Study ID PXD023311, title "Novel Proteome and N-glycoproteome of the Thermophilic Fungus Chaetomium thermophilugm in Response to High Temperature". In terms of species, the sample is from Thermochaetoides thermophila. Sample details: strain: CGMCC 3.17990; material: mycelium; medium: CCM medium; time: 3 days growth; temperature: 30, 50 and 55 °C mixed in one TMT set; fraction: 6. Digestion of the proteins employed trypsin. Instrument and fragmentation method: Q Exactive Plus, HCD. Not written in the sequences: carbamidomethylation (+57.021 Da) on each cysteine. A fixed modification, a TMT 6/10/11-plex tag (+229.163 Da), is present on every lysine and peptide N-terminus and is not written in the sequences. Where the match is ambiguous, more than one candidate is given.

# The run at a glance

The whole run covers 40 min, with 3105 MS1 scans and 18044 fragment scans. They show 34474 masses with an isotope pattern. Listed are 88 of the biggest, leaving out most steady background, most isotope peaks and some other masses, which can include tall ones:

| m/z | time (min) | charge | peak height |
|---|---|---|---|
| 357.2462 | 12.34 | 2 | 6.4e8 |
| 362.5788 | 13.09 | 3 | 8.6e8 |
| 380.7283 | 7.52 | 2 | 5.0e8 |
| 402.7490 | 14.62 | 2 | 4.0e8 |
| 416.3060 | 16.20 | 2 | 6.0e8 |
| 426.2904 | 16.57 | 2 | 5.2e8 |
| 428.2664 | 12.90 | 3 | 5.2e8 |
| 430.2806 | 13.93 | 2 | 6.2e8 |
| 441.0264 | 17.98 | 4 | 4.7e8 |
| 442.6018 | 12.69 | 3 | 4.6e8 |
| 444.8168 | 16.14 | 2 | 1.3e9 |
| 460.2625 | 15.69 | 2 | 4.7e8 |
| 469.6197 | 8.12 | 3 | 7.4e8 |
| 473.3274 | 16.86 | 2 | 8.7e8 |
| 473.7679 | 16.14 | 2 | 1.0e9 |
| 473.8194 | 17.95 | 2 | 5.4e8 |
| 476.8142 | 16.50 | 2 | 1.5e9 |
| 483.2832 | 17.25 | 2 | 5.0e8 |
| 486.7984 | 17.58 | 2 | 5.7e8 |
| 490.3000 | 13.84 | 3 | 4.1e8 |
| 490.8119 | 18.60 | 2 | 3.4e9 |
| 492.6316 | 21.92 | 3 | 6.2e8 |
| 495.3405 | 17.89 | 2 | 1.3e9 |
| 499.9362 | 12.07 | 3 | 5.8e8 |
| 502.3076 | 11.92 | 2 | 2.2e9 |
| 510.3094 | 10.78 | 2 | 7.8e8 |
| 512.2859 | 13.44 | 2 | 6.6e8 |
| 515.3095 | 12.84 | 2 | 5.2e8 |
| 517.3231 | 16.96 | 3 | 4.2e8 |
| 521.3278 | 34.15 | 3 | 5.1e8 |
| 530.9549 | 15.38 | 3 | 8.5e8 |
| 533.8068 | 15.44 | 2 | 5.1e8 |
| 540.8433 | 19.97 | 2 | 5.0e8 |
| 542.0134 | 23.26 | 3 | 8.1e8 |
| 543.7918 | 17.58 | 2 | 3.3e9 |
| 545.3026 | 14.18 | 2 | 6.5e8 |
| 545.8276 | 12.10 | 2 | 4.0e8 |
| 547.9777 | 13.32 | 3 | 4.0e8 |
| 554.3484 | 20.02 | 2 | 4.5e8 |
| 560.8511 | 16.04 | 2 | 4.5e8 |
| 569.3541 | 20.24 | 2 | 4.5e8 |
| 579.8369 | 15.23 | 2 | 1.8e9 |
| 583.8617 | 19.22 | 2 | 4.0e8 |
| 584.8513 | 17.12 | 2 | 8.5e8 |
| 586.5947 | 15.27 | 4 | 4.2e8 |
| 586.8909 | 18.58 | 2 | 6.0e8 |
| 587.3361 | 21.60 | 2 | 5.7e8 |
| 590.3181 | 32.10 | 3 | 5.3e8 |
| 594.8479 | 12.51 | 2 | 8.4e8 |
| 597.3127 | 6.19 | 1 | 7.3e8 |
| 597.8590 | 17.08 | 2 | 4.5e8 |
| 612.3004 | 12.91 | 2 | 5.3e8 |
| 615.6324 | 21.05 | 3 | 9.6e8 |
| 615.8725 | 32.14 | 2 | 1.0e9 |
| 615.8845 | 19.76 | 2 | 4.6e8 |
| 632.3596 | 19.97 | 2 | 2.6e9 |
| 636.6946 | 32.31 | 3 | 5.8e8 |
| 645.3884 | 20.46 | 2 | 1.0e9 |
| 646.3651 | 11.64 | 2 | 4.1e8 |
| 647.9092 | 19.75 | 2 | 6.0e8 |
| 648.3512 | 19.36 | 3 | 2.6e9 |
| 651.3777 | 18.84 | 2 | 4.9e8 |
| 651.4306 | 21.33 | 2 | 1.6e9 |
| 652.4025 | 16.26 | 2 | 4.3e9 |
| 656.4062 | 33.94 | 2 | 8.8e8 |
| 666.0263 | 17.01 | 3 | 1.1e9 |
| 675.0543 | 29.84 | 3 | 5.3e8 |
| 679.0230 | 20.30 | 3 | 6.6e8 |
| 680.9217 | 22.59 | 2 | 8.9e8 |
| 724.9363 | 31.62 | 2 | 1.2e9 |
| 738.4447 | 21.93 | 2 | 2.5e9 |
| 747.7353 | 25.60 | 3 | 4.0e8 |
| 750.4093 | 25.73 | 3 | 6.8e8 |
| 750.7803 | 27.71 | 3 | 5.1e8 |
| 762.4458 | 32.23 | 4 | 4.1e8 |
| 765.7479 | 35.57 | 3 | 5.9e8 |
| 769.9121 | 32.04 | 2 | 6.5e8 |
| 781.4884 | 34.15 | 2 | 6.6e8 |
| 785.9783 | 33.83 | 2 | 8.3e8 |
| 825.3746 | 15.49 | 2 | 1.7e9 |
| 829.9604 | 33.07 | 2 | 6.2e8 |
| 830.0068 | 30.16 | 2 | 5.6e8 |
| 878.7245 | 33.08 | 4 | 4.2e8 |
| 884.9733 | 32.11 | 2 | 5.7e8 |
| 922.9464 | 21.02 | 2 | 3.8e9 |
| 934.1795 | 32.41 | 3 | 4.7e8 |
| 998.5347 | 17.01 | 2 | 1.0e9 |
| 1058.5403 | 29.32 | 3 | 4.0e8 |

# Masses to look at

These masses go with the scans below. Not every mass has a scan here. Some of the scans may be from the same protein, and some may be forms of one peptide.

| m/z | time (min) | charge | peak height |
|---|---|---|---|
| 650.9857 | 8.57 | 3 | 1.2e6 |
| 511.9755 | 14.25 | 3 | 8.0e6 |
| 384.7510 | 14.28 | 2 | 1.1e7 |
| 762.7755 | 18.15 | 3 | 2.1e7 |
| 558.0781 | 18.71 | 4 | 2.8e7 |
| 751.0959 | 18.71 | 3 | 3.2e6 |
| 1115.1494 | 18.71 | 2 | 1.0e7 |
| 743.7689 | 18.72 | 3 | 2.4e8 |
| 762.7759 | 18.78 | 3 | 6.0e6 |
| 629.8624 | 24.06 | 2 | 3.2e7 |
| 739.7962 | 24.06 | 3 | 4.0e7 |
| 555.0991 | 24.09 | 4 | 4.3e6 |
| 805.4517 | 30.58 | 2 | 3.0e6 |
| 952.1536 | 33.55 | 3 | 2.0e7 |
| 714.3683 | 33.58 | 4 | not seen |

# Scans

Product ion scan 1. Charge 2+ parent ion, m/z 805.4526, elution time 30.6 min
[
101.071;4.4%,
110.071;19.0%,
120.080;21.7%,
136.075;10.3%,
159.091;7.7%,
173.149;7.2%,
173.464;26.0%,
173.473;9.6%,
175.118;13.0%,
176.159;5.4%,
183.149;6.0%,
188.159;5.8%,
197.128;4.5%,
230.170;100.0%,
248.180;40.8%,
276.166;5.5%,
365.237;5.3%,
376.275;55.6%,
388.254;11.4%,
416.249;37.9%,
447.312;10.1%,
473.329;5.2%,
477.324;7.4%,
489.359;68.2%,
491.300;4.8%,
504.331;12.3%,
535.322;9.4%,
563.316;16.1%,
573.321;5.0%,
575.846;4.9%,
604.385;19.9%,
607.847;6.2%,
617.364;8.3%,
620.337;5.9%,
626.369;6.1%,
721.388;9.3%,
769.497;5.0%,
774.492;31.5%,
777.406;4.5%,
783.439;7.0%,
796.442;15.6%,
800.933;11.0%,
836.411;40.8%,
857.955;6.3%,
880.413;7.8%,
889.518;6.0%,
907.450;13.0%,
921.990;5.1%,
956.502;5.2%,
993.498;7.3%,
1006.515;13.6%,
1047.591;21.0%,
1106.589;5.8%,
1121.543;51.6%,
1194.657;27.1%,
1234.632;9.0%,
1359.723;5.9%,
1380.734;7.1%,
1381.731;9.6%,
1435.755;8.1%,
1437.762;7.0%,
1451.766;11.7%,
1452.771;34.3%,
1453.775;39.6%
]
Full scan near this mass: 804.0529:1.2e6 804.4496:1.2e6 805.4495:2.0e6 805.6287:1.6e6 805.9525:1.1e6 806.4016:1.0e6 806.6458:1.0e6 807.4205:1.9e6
Sequences that fit: {"WFGTDAVDLK": "99%"}
Fragment assignments: immonium F 120.080; immonium W 159.091; intact tag 230.170; y1 376.275; a1 388.254; b1 416.249; y2 489.359; a2 535.322; b2 563.316; y3 604.385; b3 620.337; b4 721.388; y5 774.492; prec-H2O^2 796.442; b5 836.411; y6 889.518; b6 907.450; b7 1006.515; y8 1047.591; b8 1121.543; y9 1194.657; b9 1234.632

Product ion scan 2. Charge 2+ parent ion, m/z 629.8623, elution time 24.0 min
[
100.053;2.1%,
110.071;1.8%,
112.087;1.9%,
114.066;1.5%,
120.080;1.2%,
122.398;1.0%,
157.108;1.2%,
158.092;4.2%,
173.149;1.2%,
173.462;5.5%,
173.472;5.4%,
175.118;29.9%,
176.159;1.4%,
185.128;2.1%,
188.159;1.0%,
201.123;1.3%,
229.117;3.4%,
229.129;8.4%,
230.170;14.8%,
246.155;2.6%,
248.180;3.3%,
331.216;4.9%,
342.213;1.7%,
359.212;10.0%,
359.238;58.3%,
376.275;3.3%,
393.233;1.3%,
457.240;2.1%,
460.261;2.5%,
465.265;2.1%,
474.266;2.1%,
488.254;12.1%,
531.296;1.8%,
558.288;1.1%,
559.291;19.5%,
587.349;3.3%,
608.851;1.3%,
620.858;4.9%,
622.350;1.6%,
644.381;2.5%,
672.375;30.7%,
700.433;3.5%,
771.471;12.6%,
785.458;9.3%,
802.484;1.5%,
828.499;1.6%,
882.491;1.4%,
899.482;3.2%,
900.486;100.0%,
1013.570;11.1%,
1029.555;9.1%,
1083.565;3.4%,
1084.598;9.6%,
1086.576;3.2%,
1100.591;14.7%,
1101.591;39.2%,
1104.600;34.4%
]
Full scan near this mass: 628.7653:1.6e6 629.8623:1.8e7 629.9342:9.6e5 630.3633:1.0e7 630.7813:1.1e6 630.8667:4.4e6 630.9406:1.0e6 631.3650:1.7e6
Sequences that fit: {"EEAILDIAR": "99%"}
Fragment assignments: immonium R-NH3 112.087; y1-H2O 157.108; y1-NH3 158.092; y1 175.118; internal AI 185.128; internal LD-CO 201.123; internal LD 229.117; y2-NH3 229.129; intact tag 230.170; y2 246.155; a1 331.216; y3-NH3 342.213; b1 359.212; y3 359.238; y4-NH3 457.240; a2 460.261; y4 474.266; b2 488.254; a3 531.296; b3 559.291; y5 587.349; prec-H2O^2 620.858; a4 644.381; b4 672.375; y6 700.433; y7 771.471; b5 785.458; b6 900.486; b7 1013.570; b8 1084.598

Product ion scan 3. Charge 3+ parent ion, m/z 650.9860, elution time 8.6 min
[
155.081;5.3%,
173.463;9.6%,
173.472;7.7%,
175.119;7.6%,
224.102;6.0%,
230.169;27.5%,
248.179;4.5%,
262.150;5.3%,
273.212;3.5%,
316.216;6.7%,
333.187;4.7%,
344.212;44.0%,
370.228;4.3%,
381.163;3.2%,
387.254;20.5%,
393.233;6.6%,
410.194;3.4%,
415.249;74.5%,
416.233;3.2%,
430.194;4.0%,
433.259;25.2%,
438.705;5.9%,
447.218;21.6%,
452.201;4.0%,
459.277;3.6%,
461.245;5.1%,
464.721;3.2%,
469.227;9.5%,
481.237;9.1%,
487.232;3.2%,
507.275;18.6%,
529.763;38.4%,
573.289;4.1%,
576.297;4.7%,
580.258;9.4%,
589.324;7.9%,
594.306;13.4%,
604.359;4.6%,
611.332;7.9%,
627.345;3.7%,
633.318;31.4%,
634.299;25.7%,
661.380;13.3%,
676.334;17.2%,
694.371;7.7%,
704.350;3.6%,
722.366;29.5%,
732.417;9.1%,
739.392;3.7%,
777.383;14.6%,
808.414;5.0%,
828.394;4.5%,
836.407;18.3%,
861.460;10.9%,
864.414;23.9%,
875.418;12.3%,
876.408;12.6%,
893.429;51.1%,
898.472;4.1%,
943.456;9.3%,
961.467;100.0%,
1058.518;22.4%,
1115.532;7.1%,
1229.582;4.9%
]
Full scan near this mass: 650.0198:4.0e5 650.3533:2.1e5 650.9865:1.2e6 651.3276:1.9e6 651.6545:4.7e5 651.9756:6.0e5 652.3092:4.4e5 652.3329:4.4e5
Sequences that fit: {"YNSQNGPPSTSQQASR": "99%"}
Fragment assignments: internal GP 155.081; y1 175.119; intact tag 230.169; y2 262.150; y3 333.187; b1 393.233; y4 461.245; y9^2 481.237; b2 507.275; y10^2 529.763; b3-H2O 576.297; b3 594.306; y6 676.334; a4 694.371; b4-H2O 704.350; b4 722.366; y7 777.383; a5 808.414; b5 836.407; y8 864.414; b6-H2O 875.418; b6-NH3 876.408; b6 893.429; y9-H2O 943.456; y9 961.467; y10 1058.518; y11 1115.532; y12 1229.582

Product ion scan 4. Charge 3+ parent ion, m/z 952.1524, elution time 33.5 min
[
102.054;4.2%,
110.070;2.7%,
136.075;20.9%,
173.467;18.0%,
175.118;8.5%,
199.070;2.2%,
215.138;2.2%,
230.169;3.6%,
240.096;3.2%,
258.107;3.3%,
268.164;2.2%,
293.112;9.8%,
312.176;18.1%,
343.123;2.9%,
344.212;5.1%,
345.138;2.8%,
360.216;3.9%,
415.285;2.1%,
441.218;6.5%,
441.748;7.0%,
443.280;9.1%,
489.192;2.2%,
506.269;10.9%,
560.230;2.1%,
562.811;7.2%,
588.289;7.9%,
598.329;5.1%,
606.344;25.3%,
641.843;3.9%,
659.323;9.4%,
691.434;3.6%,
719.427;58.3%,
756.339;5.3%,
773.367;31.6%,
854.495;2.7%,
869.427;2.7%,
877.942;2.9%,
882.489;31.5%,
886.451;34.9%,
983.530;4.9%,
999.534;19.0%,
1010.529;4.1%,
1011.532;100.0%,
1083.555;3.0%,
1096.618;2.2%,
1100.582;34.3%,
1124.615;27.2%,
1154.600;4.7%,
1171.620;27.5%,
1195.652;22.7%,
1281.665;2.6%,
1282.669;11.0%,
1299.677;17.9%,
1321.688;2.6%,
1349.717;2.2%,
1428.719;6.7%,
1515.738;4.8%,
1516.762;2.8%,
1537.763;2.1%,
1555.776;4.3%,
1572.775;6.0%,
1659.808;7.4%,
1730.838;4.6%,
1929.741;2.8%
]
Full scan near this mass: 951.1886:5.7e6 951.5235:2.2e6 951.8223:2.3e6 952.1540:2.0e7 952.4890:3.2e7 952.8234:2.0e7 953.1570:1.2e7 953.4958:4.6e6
Sequences that fit: {"NVYLYEIASGSEQATLINAFEHR": "99%"}
Fragment assignments: immonium E 102.054; immonium H 110.070; immonium Y 136.075; y1 175.118; internal TL 215.138; intact tag 230.169; internal EQ-H2O 240.096; internal EQ 258.107; internal YE 293.112; y2 312.176; b1 344.212; internal SEQ 345.138; a2 415.285; y3 441.218; b2 443.280; y4 588.289; b3 606.344; y5 659.323; a4 691.434; b4 719.427; y6-NH3 756.339; y6 773.367; a5 854.495; y7-NH3 869.427; b5 882.489; y7 886.451; a6 983.530; y8 999.534; b6 1011.532; y9-NH3 1083.555; a7 1096.618; y9 1100.582; b7 1124.615; y10-NH3 1154.600; y10 1171.620; b8 1195.652; y11-H2O 1281.665; y11 1299.677; b10-H2O 1321.688; y12 1428.719; y13 1515.738; b12-H2O 1537.763; b12 1555.776; y14 1572.775; y15 1659.808; y16 1730.838

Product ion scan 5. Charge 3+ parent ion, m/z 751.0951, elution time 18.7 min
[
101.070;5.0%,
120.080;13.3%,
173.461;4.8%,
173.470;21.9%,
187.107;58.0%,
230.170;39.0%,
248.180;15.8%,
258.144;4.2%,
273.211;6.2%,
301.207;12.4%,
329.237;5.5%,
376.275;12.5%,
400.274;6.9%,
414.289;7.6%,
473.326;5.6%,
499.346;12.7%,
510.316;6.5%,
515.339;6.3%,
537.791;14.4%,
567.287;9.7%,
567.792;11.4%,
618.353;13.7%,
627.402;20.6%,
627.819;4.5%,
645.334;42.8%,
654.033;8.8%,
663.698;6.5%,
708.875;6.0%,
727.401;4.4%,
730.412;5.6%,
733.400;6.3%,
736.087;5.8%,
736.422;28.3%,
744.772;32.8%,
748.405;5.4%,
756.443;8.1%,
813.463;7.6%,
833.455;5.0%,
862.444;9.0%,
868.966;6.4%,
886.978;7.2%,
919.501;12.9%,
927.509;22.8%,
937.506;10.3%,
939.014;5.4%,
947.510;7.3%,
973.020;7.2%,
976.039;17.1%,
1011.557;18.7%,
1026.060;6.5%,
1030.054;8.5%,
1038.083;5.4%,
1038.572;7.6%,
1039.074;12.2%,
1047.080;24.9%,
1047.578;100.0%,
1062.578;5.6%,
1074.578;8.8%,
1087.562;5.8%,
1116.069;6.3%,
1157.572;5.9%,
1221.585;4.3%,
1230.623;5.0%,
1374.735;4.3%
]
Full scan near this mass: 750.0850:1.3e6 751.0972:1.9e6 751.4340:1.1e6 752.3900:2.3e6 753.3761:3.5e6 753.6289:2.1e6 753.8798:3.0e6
Sequences that fit: {"ALTATVTESETYKK plus a sodium ion in place of a proton (+21.982 Da), site not determined": "40%"}
Fragment assignments: intact tag 230.170; a1 273.211; b1 301.207; y1 376.275; b2 414.289; b3 515.339; y6^2 618.353; y8^2 733.400; y10^2 833.455; y11^2 868.966; y12^2 919.501; y13^2 976.039

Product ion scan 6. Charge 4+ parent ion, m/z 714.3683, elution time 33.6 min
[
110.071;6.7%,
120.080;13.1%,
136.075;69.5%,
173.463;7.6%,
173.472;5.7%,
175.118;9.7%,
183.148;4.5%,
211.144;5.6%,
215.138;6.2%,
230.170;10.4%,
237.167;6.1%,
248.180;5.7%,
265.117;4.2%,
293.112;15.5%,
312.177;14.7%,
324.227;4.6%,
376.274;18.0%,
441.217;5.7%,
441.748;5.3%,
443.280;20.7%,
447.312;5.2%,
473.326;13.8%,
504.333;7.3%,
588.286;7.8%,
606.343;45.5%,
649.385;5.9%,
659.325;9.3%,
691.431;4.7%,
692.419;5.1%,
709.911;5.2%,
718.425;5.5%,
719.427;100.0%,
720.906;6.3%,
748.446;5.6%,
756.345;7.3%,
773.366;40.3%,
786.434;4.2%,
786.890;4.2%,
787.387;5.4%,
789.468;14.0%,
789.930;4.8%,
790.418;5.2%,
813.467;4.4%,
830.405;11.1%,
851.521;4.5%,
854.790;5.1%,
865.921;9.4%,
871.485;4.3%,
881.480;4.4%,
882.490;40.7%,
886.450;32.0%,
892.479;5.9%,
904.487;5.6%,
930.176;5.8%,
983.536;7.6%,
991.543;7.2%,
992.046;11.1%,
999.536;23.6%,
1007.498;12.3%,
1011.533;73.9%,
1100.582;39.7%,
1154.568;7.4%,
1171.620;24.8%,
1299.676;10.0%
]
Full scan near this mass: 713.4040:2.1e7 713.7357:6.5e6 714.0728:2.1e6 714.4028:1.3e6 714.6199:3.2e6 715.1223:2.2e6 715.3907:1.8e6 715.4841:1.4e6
The same neutral mass as scan 4, at another charge and at about the same time. Shared peaks include scan 4's y4, y5, y6, y7, y8, y9, y10 and y11.
Sequences that fit: {"NVYLYEIASGSEQATLINAFEHR": "99%"}
Fragment assignments: immonium H 110.071; immonium F 120.080; immonium Y 136.075; y1 175.118; internal TL 215.138; intact tag 230.170; internal YE-CO 265.117; internal YE 293.112; y2 312.177; y3 441.217; b2 443.280; y4 588.286; b3 606.343; y5 659.325; a4 691.431; b4 719.427; y6-NH3 756.345; y6 773.366; y14^2 786.890; y14^2 isotope 787.387; y15^2 830.405; y16^2 865.921; b5 882.490; y7 886.450; a6 983.536; y8 999.536; b6 1011.533; y9 1100.582; y10 1171.620; y11 1299.676

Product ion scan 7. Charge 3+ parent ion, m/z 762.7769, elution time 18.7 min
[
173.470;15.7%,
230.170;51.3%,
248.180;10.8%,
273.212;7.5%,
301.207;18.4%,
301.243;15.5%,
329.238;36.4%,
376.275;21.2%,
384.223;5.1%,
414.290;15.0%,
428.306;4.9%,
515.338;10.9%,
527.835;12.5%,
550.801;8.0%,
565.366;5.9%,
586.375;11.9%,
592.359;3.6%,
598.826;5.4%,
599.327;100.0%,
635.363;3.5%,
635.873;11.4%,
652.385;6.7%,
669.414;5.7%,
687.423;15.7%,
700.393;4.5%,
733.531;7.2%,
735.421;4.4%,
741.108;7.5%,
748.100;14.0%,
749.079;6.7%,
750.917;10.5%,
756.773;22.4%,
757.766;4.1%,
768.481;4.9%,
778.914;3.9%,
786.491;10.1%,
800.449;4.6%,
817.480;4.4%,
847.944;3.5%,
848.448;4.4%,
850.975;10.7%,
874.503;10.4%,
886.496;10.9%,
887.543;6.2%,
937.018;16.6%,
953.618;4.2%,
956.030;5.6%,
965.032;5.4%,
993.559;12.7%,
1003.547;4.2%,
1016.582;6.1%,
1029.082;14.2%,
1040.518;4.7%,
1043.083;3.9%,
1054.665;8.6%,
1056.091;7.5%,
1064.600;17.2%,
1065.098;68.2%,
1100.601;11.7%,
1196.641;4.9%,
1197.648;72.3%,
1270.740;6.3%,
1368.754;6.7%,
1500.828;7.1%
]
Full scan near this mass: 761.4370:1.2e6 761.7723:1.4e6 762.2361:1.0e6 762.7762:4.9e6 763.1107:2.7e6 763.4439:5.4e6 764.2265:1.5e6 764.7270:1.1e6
Sequences that fit: no reliable match

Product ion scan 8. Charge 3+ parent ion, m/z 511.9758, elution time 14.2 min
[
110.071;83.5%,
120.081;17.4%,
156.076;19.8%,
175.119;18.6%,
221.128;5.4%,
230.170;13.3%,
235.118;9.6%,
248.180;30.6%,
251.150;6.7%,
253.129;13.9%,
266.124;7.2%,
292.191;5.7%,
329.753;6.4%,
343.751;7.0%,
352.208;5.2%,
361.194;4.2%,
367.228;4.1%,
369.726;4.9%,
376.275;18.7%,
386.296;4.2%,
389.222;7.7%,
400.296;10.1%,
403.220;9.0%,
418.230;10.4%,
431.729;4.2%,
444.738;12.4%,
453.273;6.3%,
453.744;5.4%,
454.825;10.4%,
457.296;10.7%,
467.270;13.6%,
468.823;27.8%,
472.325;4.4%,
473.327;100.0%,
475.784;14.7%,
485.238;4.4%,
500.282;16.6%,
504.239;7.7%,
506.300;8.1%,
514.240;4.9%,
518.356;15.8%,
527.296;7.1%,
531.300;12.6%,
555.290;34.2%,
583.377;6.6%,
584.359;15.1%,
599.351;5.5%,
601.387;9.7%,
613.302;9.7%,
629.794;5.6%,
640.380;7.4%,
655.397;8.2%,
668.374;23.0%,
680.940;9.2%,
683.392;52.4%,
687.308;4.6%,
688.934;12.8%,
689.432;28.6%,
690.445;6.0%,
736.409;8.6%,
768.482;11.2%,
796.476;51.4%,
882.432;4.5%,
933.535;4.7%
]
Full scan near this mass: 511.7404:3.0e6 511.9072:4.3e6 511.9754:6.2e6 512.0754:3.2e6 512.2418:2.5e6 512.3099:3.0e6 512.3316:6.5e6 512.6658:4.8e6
Sequences that fit: {"GLGPELHQPK": "99%"}
Fragment assignments: immonium H 110.071; intact tag 230.170; internal LH 251.150; internal HQ 266.124; y4^2 369.726; y1 376.275; b3 457.296; b7^2 467.270; y2 473.327; prec-NH3^3 506.300; b8^2 531.300; y3-H2O 583.377; y3-NH3 584.359; y3 601.387; a5 655.397; b5 683.392; a6 768.482; b6 796.476; b7 933.535

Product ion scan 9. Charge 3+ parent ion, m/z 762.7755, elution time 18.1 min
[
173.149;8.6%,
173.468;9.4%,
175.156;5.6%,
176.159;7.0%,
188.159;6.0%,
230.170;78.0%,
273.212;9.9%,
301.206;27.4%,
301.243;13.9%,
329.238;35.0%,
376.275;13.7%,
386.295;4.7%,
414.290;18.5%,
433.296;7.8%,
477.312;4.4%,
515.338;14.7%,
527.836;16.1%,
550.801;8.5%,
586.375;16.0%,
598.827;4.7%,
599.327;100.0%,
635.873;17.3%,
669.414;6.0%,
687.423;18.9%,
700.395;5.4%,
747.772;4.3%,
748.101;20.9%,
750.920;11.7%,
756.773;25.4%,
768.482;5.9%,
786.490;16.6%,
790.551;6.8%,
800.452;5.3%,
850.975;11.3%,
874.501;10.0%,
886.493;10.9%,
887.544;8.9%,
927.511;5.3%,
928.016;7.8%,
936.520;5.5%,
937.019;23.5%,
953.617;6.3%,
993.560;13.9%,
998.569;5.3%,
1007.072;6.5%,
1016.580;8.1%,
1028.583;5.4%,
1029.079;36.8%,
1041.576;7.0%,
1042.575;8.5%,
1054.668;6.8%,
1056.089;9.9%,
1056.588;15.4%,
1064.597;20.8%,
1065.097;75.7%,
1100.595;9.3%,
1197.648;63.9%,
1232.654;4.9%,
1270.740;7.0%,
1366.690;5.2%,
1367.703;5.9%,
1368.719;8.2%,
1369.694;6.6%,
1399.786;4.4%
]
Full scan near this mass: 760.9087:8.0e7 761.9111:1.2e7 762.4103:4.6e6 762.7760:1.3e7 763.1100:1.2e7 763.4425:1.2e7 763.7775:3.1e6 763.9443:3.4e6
Sequences that fit: no peptide assigned

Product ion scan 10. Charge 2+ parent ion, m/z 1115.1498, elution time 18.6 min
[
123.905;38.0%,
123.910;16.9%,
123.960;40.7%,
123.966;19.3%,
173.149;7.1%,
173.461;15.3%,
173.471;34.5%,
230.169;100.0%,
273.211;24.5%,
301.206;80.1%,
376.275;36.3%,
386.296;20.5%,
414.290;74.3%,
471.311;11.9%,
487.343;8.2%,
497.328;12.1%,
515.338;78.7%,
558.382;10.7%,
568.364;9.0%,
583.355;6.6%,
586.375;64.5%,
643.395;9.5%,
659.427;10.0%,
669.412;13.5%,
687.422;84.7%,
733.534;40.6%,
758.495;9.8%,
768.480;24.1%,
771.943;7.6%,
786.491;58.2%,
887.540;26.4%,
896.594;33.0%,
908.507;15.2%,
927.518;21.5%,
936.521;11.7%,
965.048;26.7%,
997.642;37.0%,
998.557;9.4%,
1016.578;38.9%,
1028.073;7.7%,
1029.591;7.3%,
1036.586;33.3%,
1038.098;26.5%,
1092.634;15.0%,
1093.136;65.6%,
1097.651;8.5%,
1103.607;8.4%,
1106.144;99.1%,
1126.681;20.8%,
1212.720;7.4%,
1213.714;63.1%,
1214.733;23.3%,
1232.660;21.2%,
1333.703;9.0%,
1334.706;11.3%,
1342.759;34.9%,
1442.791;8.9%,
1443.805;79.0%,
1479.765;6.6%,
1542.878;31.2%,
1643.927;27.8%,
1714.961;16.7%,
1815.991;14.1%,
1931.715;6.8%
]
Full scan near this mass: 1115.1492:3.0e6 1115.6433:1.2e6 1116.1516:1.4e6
Sequences that fit: {"ALTATVTESETYKK": "99%"}
Fragment assignments: intact tag 230.169; a1 273.211; b1 301.206; y1 376.275; a2 386.296; b2 414.290; a3 487.343; b3-H2O 497.328; b3 515.338; a4 558.382; b4-H2O 568.364; b4 586.375; a5 659.427; b5-H2O 669.412; b5 687.422; y2 733.534; a6 758.495; b6-H2O 768.480; y9^2 771.943; b6 786.491; b7 887.540; y3 896.594; y12^2 908.507; b13^2 927.518; y13^2 965.048; y4 997.642; b8 1016.578; b9 1103.607; prec-H2O^2 1106.144; y5 1126.681; y6 1213.714; b10 1232.660; b11 1333.703; b11 isotope 1334.706; y7 1342.759; y8 1443.805; y9 1542.878; y10 1643.927; y11 1714.961; y12 1815.991

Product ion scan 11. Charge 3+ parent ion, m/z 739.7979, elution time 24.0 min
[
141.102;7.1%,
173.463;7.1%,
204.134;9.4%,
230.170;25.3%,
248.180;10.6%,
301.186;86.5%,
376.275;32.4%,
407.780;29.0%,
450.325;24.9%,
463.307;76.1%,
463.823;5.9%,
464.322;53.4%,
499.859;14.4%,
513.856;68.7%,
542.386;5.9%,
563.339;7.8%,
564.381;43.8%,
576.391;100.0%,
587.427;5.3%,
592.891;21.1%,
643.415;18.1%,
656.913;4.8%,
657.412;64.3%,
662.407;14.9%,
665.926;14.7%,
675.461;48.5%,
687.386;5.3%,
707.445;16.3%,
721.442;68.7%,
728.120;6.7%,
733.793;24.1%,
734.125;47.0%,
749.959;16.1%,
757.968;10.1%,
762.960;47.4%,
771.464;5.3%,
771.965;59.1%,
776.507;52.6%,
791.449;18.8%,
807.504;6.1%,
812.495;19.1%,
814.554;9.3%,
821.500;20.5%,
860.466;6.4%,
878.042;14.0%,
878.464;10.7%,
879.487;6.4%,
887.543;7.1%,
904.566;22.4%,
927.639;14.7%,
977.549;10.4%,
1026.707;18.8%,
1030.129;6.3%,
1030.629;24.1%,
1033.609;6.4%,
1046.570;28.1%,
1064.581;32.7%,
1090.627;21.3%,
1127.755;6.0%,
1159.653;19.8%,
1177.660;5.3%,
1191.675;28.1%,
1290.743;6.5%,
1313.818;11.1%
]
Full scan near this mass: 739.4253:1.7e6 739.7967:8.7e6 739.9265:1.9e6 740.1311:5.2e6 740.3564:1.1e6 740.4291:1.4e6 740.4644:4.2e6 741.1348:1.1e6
Sequences that fit: {"KLNLVTGEQTVLSK": "99%"}
Fragment assignments: intact tag 230.170; y1 376.275; b3^2 407.780; y2 463.307; b4^2 464.322; b5^2 513.856; b6^2 564.381; y3 576.391; b1 587.427; b7^2 592.891; b8^2 657.412; y4 675.461; b9^2 721.442; prec-H2O^3 733.793; prec-NH3^3 734.125; b10-H2O^2 762.960; b10^2 771.965; y5 776.507; b11-H2O^2 812.495; b3 814.554; b11^2 821.500; b12^2 878.042; y6-NH3 887.543; y6 904.566; b4 927.639; b5 1026.707; y7 1033.609; y8 1090.627; b6 1127.755; y9 1191.675; y10 1290.743; b8 1313.818

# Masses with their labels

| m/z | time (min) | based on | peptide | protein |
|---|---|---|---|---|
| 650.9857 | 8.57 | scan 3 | YNSQNGPPSTSQQASR | EDC4-like protein pdc1 beta-propeller domain-containing protein (G0RYS4) |
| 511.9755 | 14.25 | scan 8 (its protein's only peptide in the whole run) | GLGPELHQPK | Iron-sulfur assembly protein 1 (G0RYX9) (rests on one peptide) |
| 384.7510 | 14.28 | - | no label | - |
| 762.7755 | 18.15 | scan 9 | no label | - |
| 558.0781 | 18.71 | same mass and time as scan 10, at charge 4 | ALTATVTESETYKK | Meiotic expression up-regulated protein 6 PH domain-containing protein (G0SHV9) |
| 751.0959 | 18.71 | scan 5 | ALTATVTESETYKK with a sodium ion in place of a proton (+21.982 Da); the site is not settled (only a guess) | Meiotic expression up-regulated protein 6 PH domain-containing protein (G0SHV9), if the peptide is right |
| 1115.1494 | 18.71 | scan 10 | ALTATVTESETYKK | Meiotic expression up-regulated protein 6 PH domain-containing protein (G0SHV9) |
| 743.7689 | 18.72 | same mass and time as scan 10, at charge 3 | ALTATVTESETYKK | Meiotic expression up-regulated protein 6 PH domain-containing protein (G0SHV9) |
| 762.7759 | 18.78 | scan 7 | no label | - |
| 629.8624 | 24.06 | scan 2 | EEAILDIAR | EDC4-like protein pdc1 beta-propeller domain-containing protein (G0RYS4) |
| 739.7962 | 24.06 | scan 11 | KLNLVTGEQTVLSK | Uncharacterized protein (G0S6D7) |
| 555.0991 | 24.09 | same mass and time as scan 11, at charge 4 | KLNLVTGEQTVLSK | Uncharacterized protein (G0S6D7) |
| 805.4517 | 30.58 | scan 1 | WFGTDAVDLK | Meiotic expression up-regulated protein 6 PH domain-containing protein (G0SHV9) |
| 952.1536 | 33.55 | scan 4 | NVYLYEIASGSEQATLINAFEHR | Uncharacterized protein (G0S6D7) |
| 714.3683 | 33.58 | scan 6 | NVYLYEIASGSEQATLINAFEHR | Uncharacterized protein (G0S6D7) |

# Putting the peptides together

- Scans 1 and 10: 2 peptides of Meiotic expression up-regulated protein 6 PH domain-containing protein (CTHT_0073550, G0SHV9, Chaetomium thermophilum). These scans cover residues 99-108 and 203-216 of its 578 residues. Scan 5 may belong here too.
- Scans 2 and 3: 2 peptides of EDC4-like protein pdc1 beta-propeller domain-containing protein (CTHT_0007720, G0RYS4, Chaetomium thermophilum). These scans cover residues 149-164 and 563-571 of its 1659 residues.
- Scans 4, 6 and 11: 2 peptides of Uncharacterized protein (CTHT_0034550, G0S6D7, Chaetomium thermophilum). These scans cover residues 37-59 and 85-98 of its 350 residues.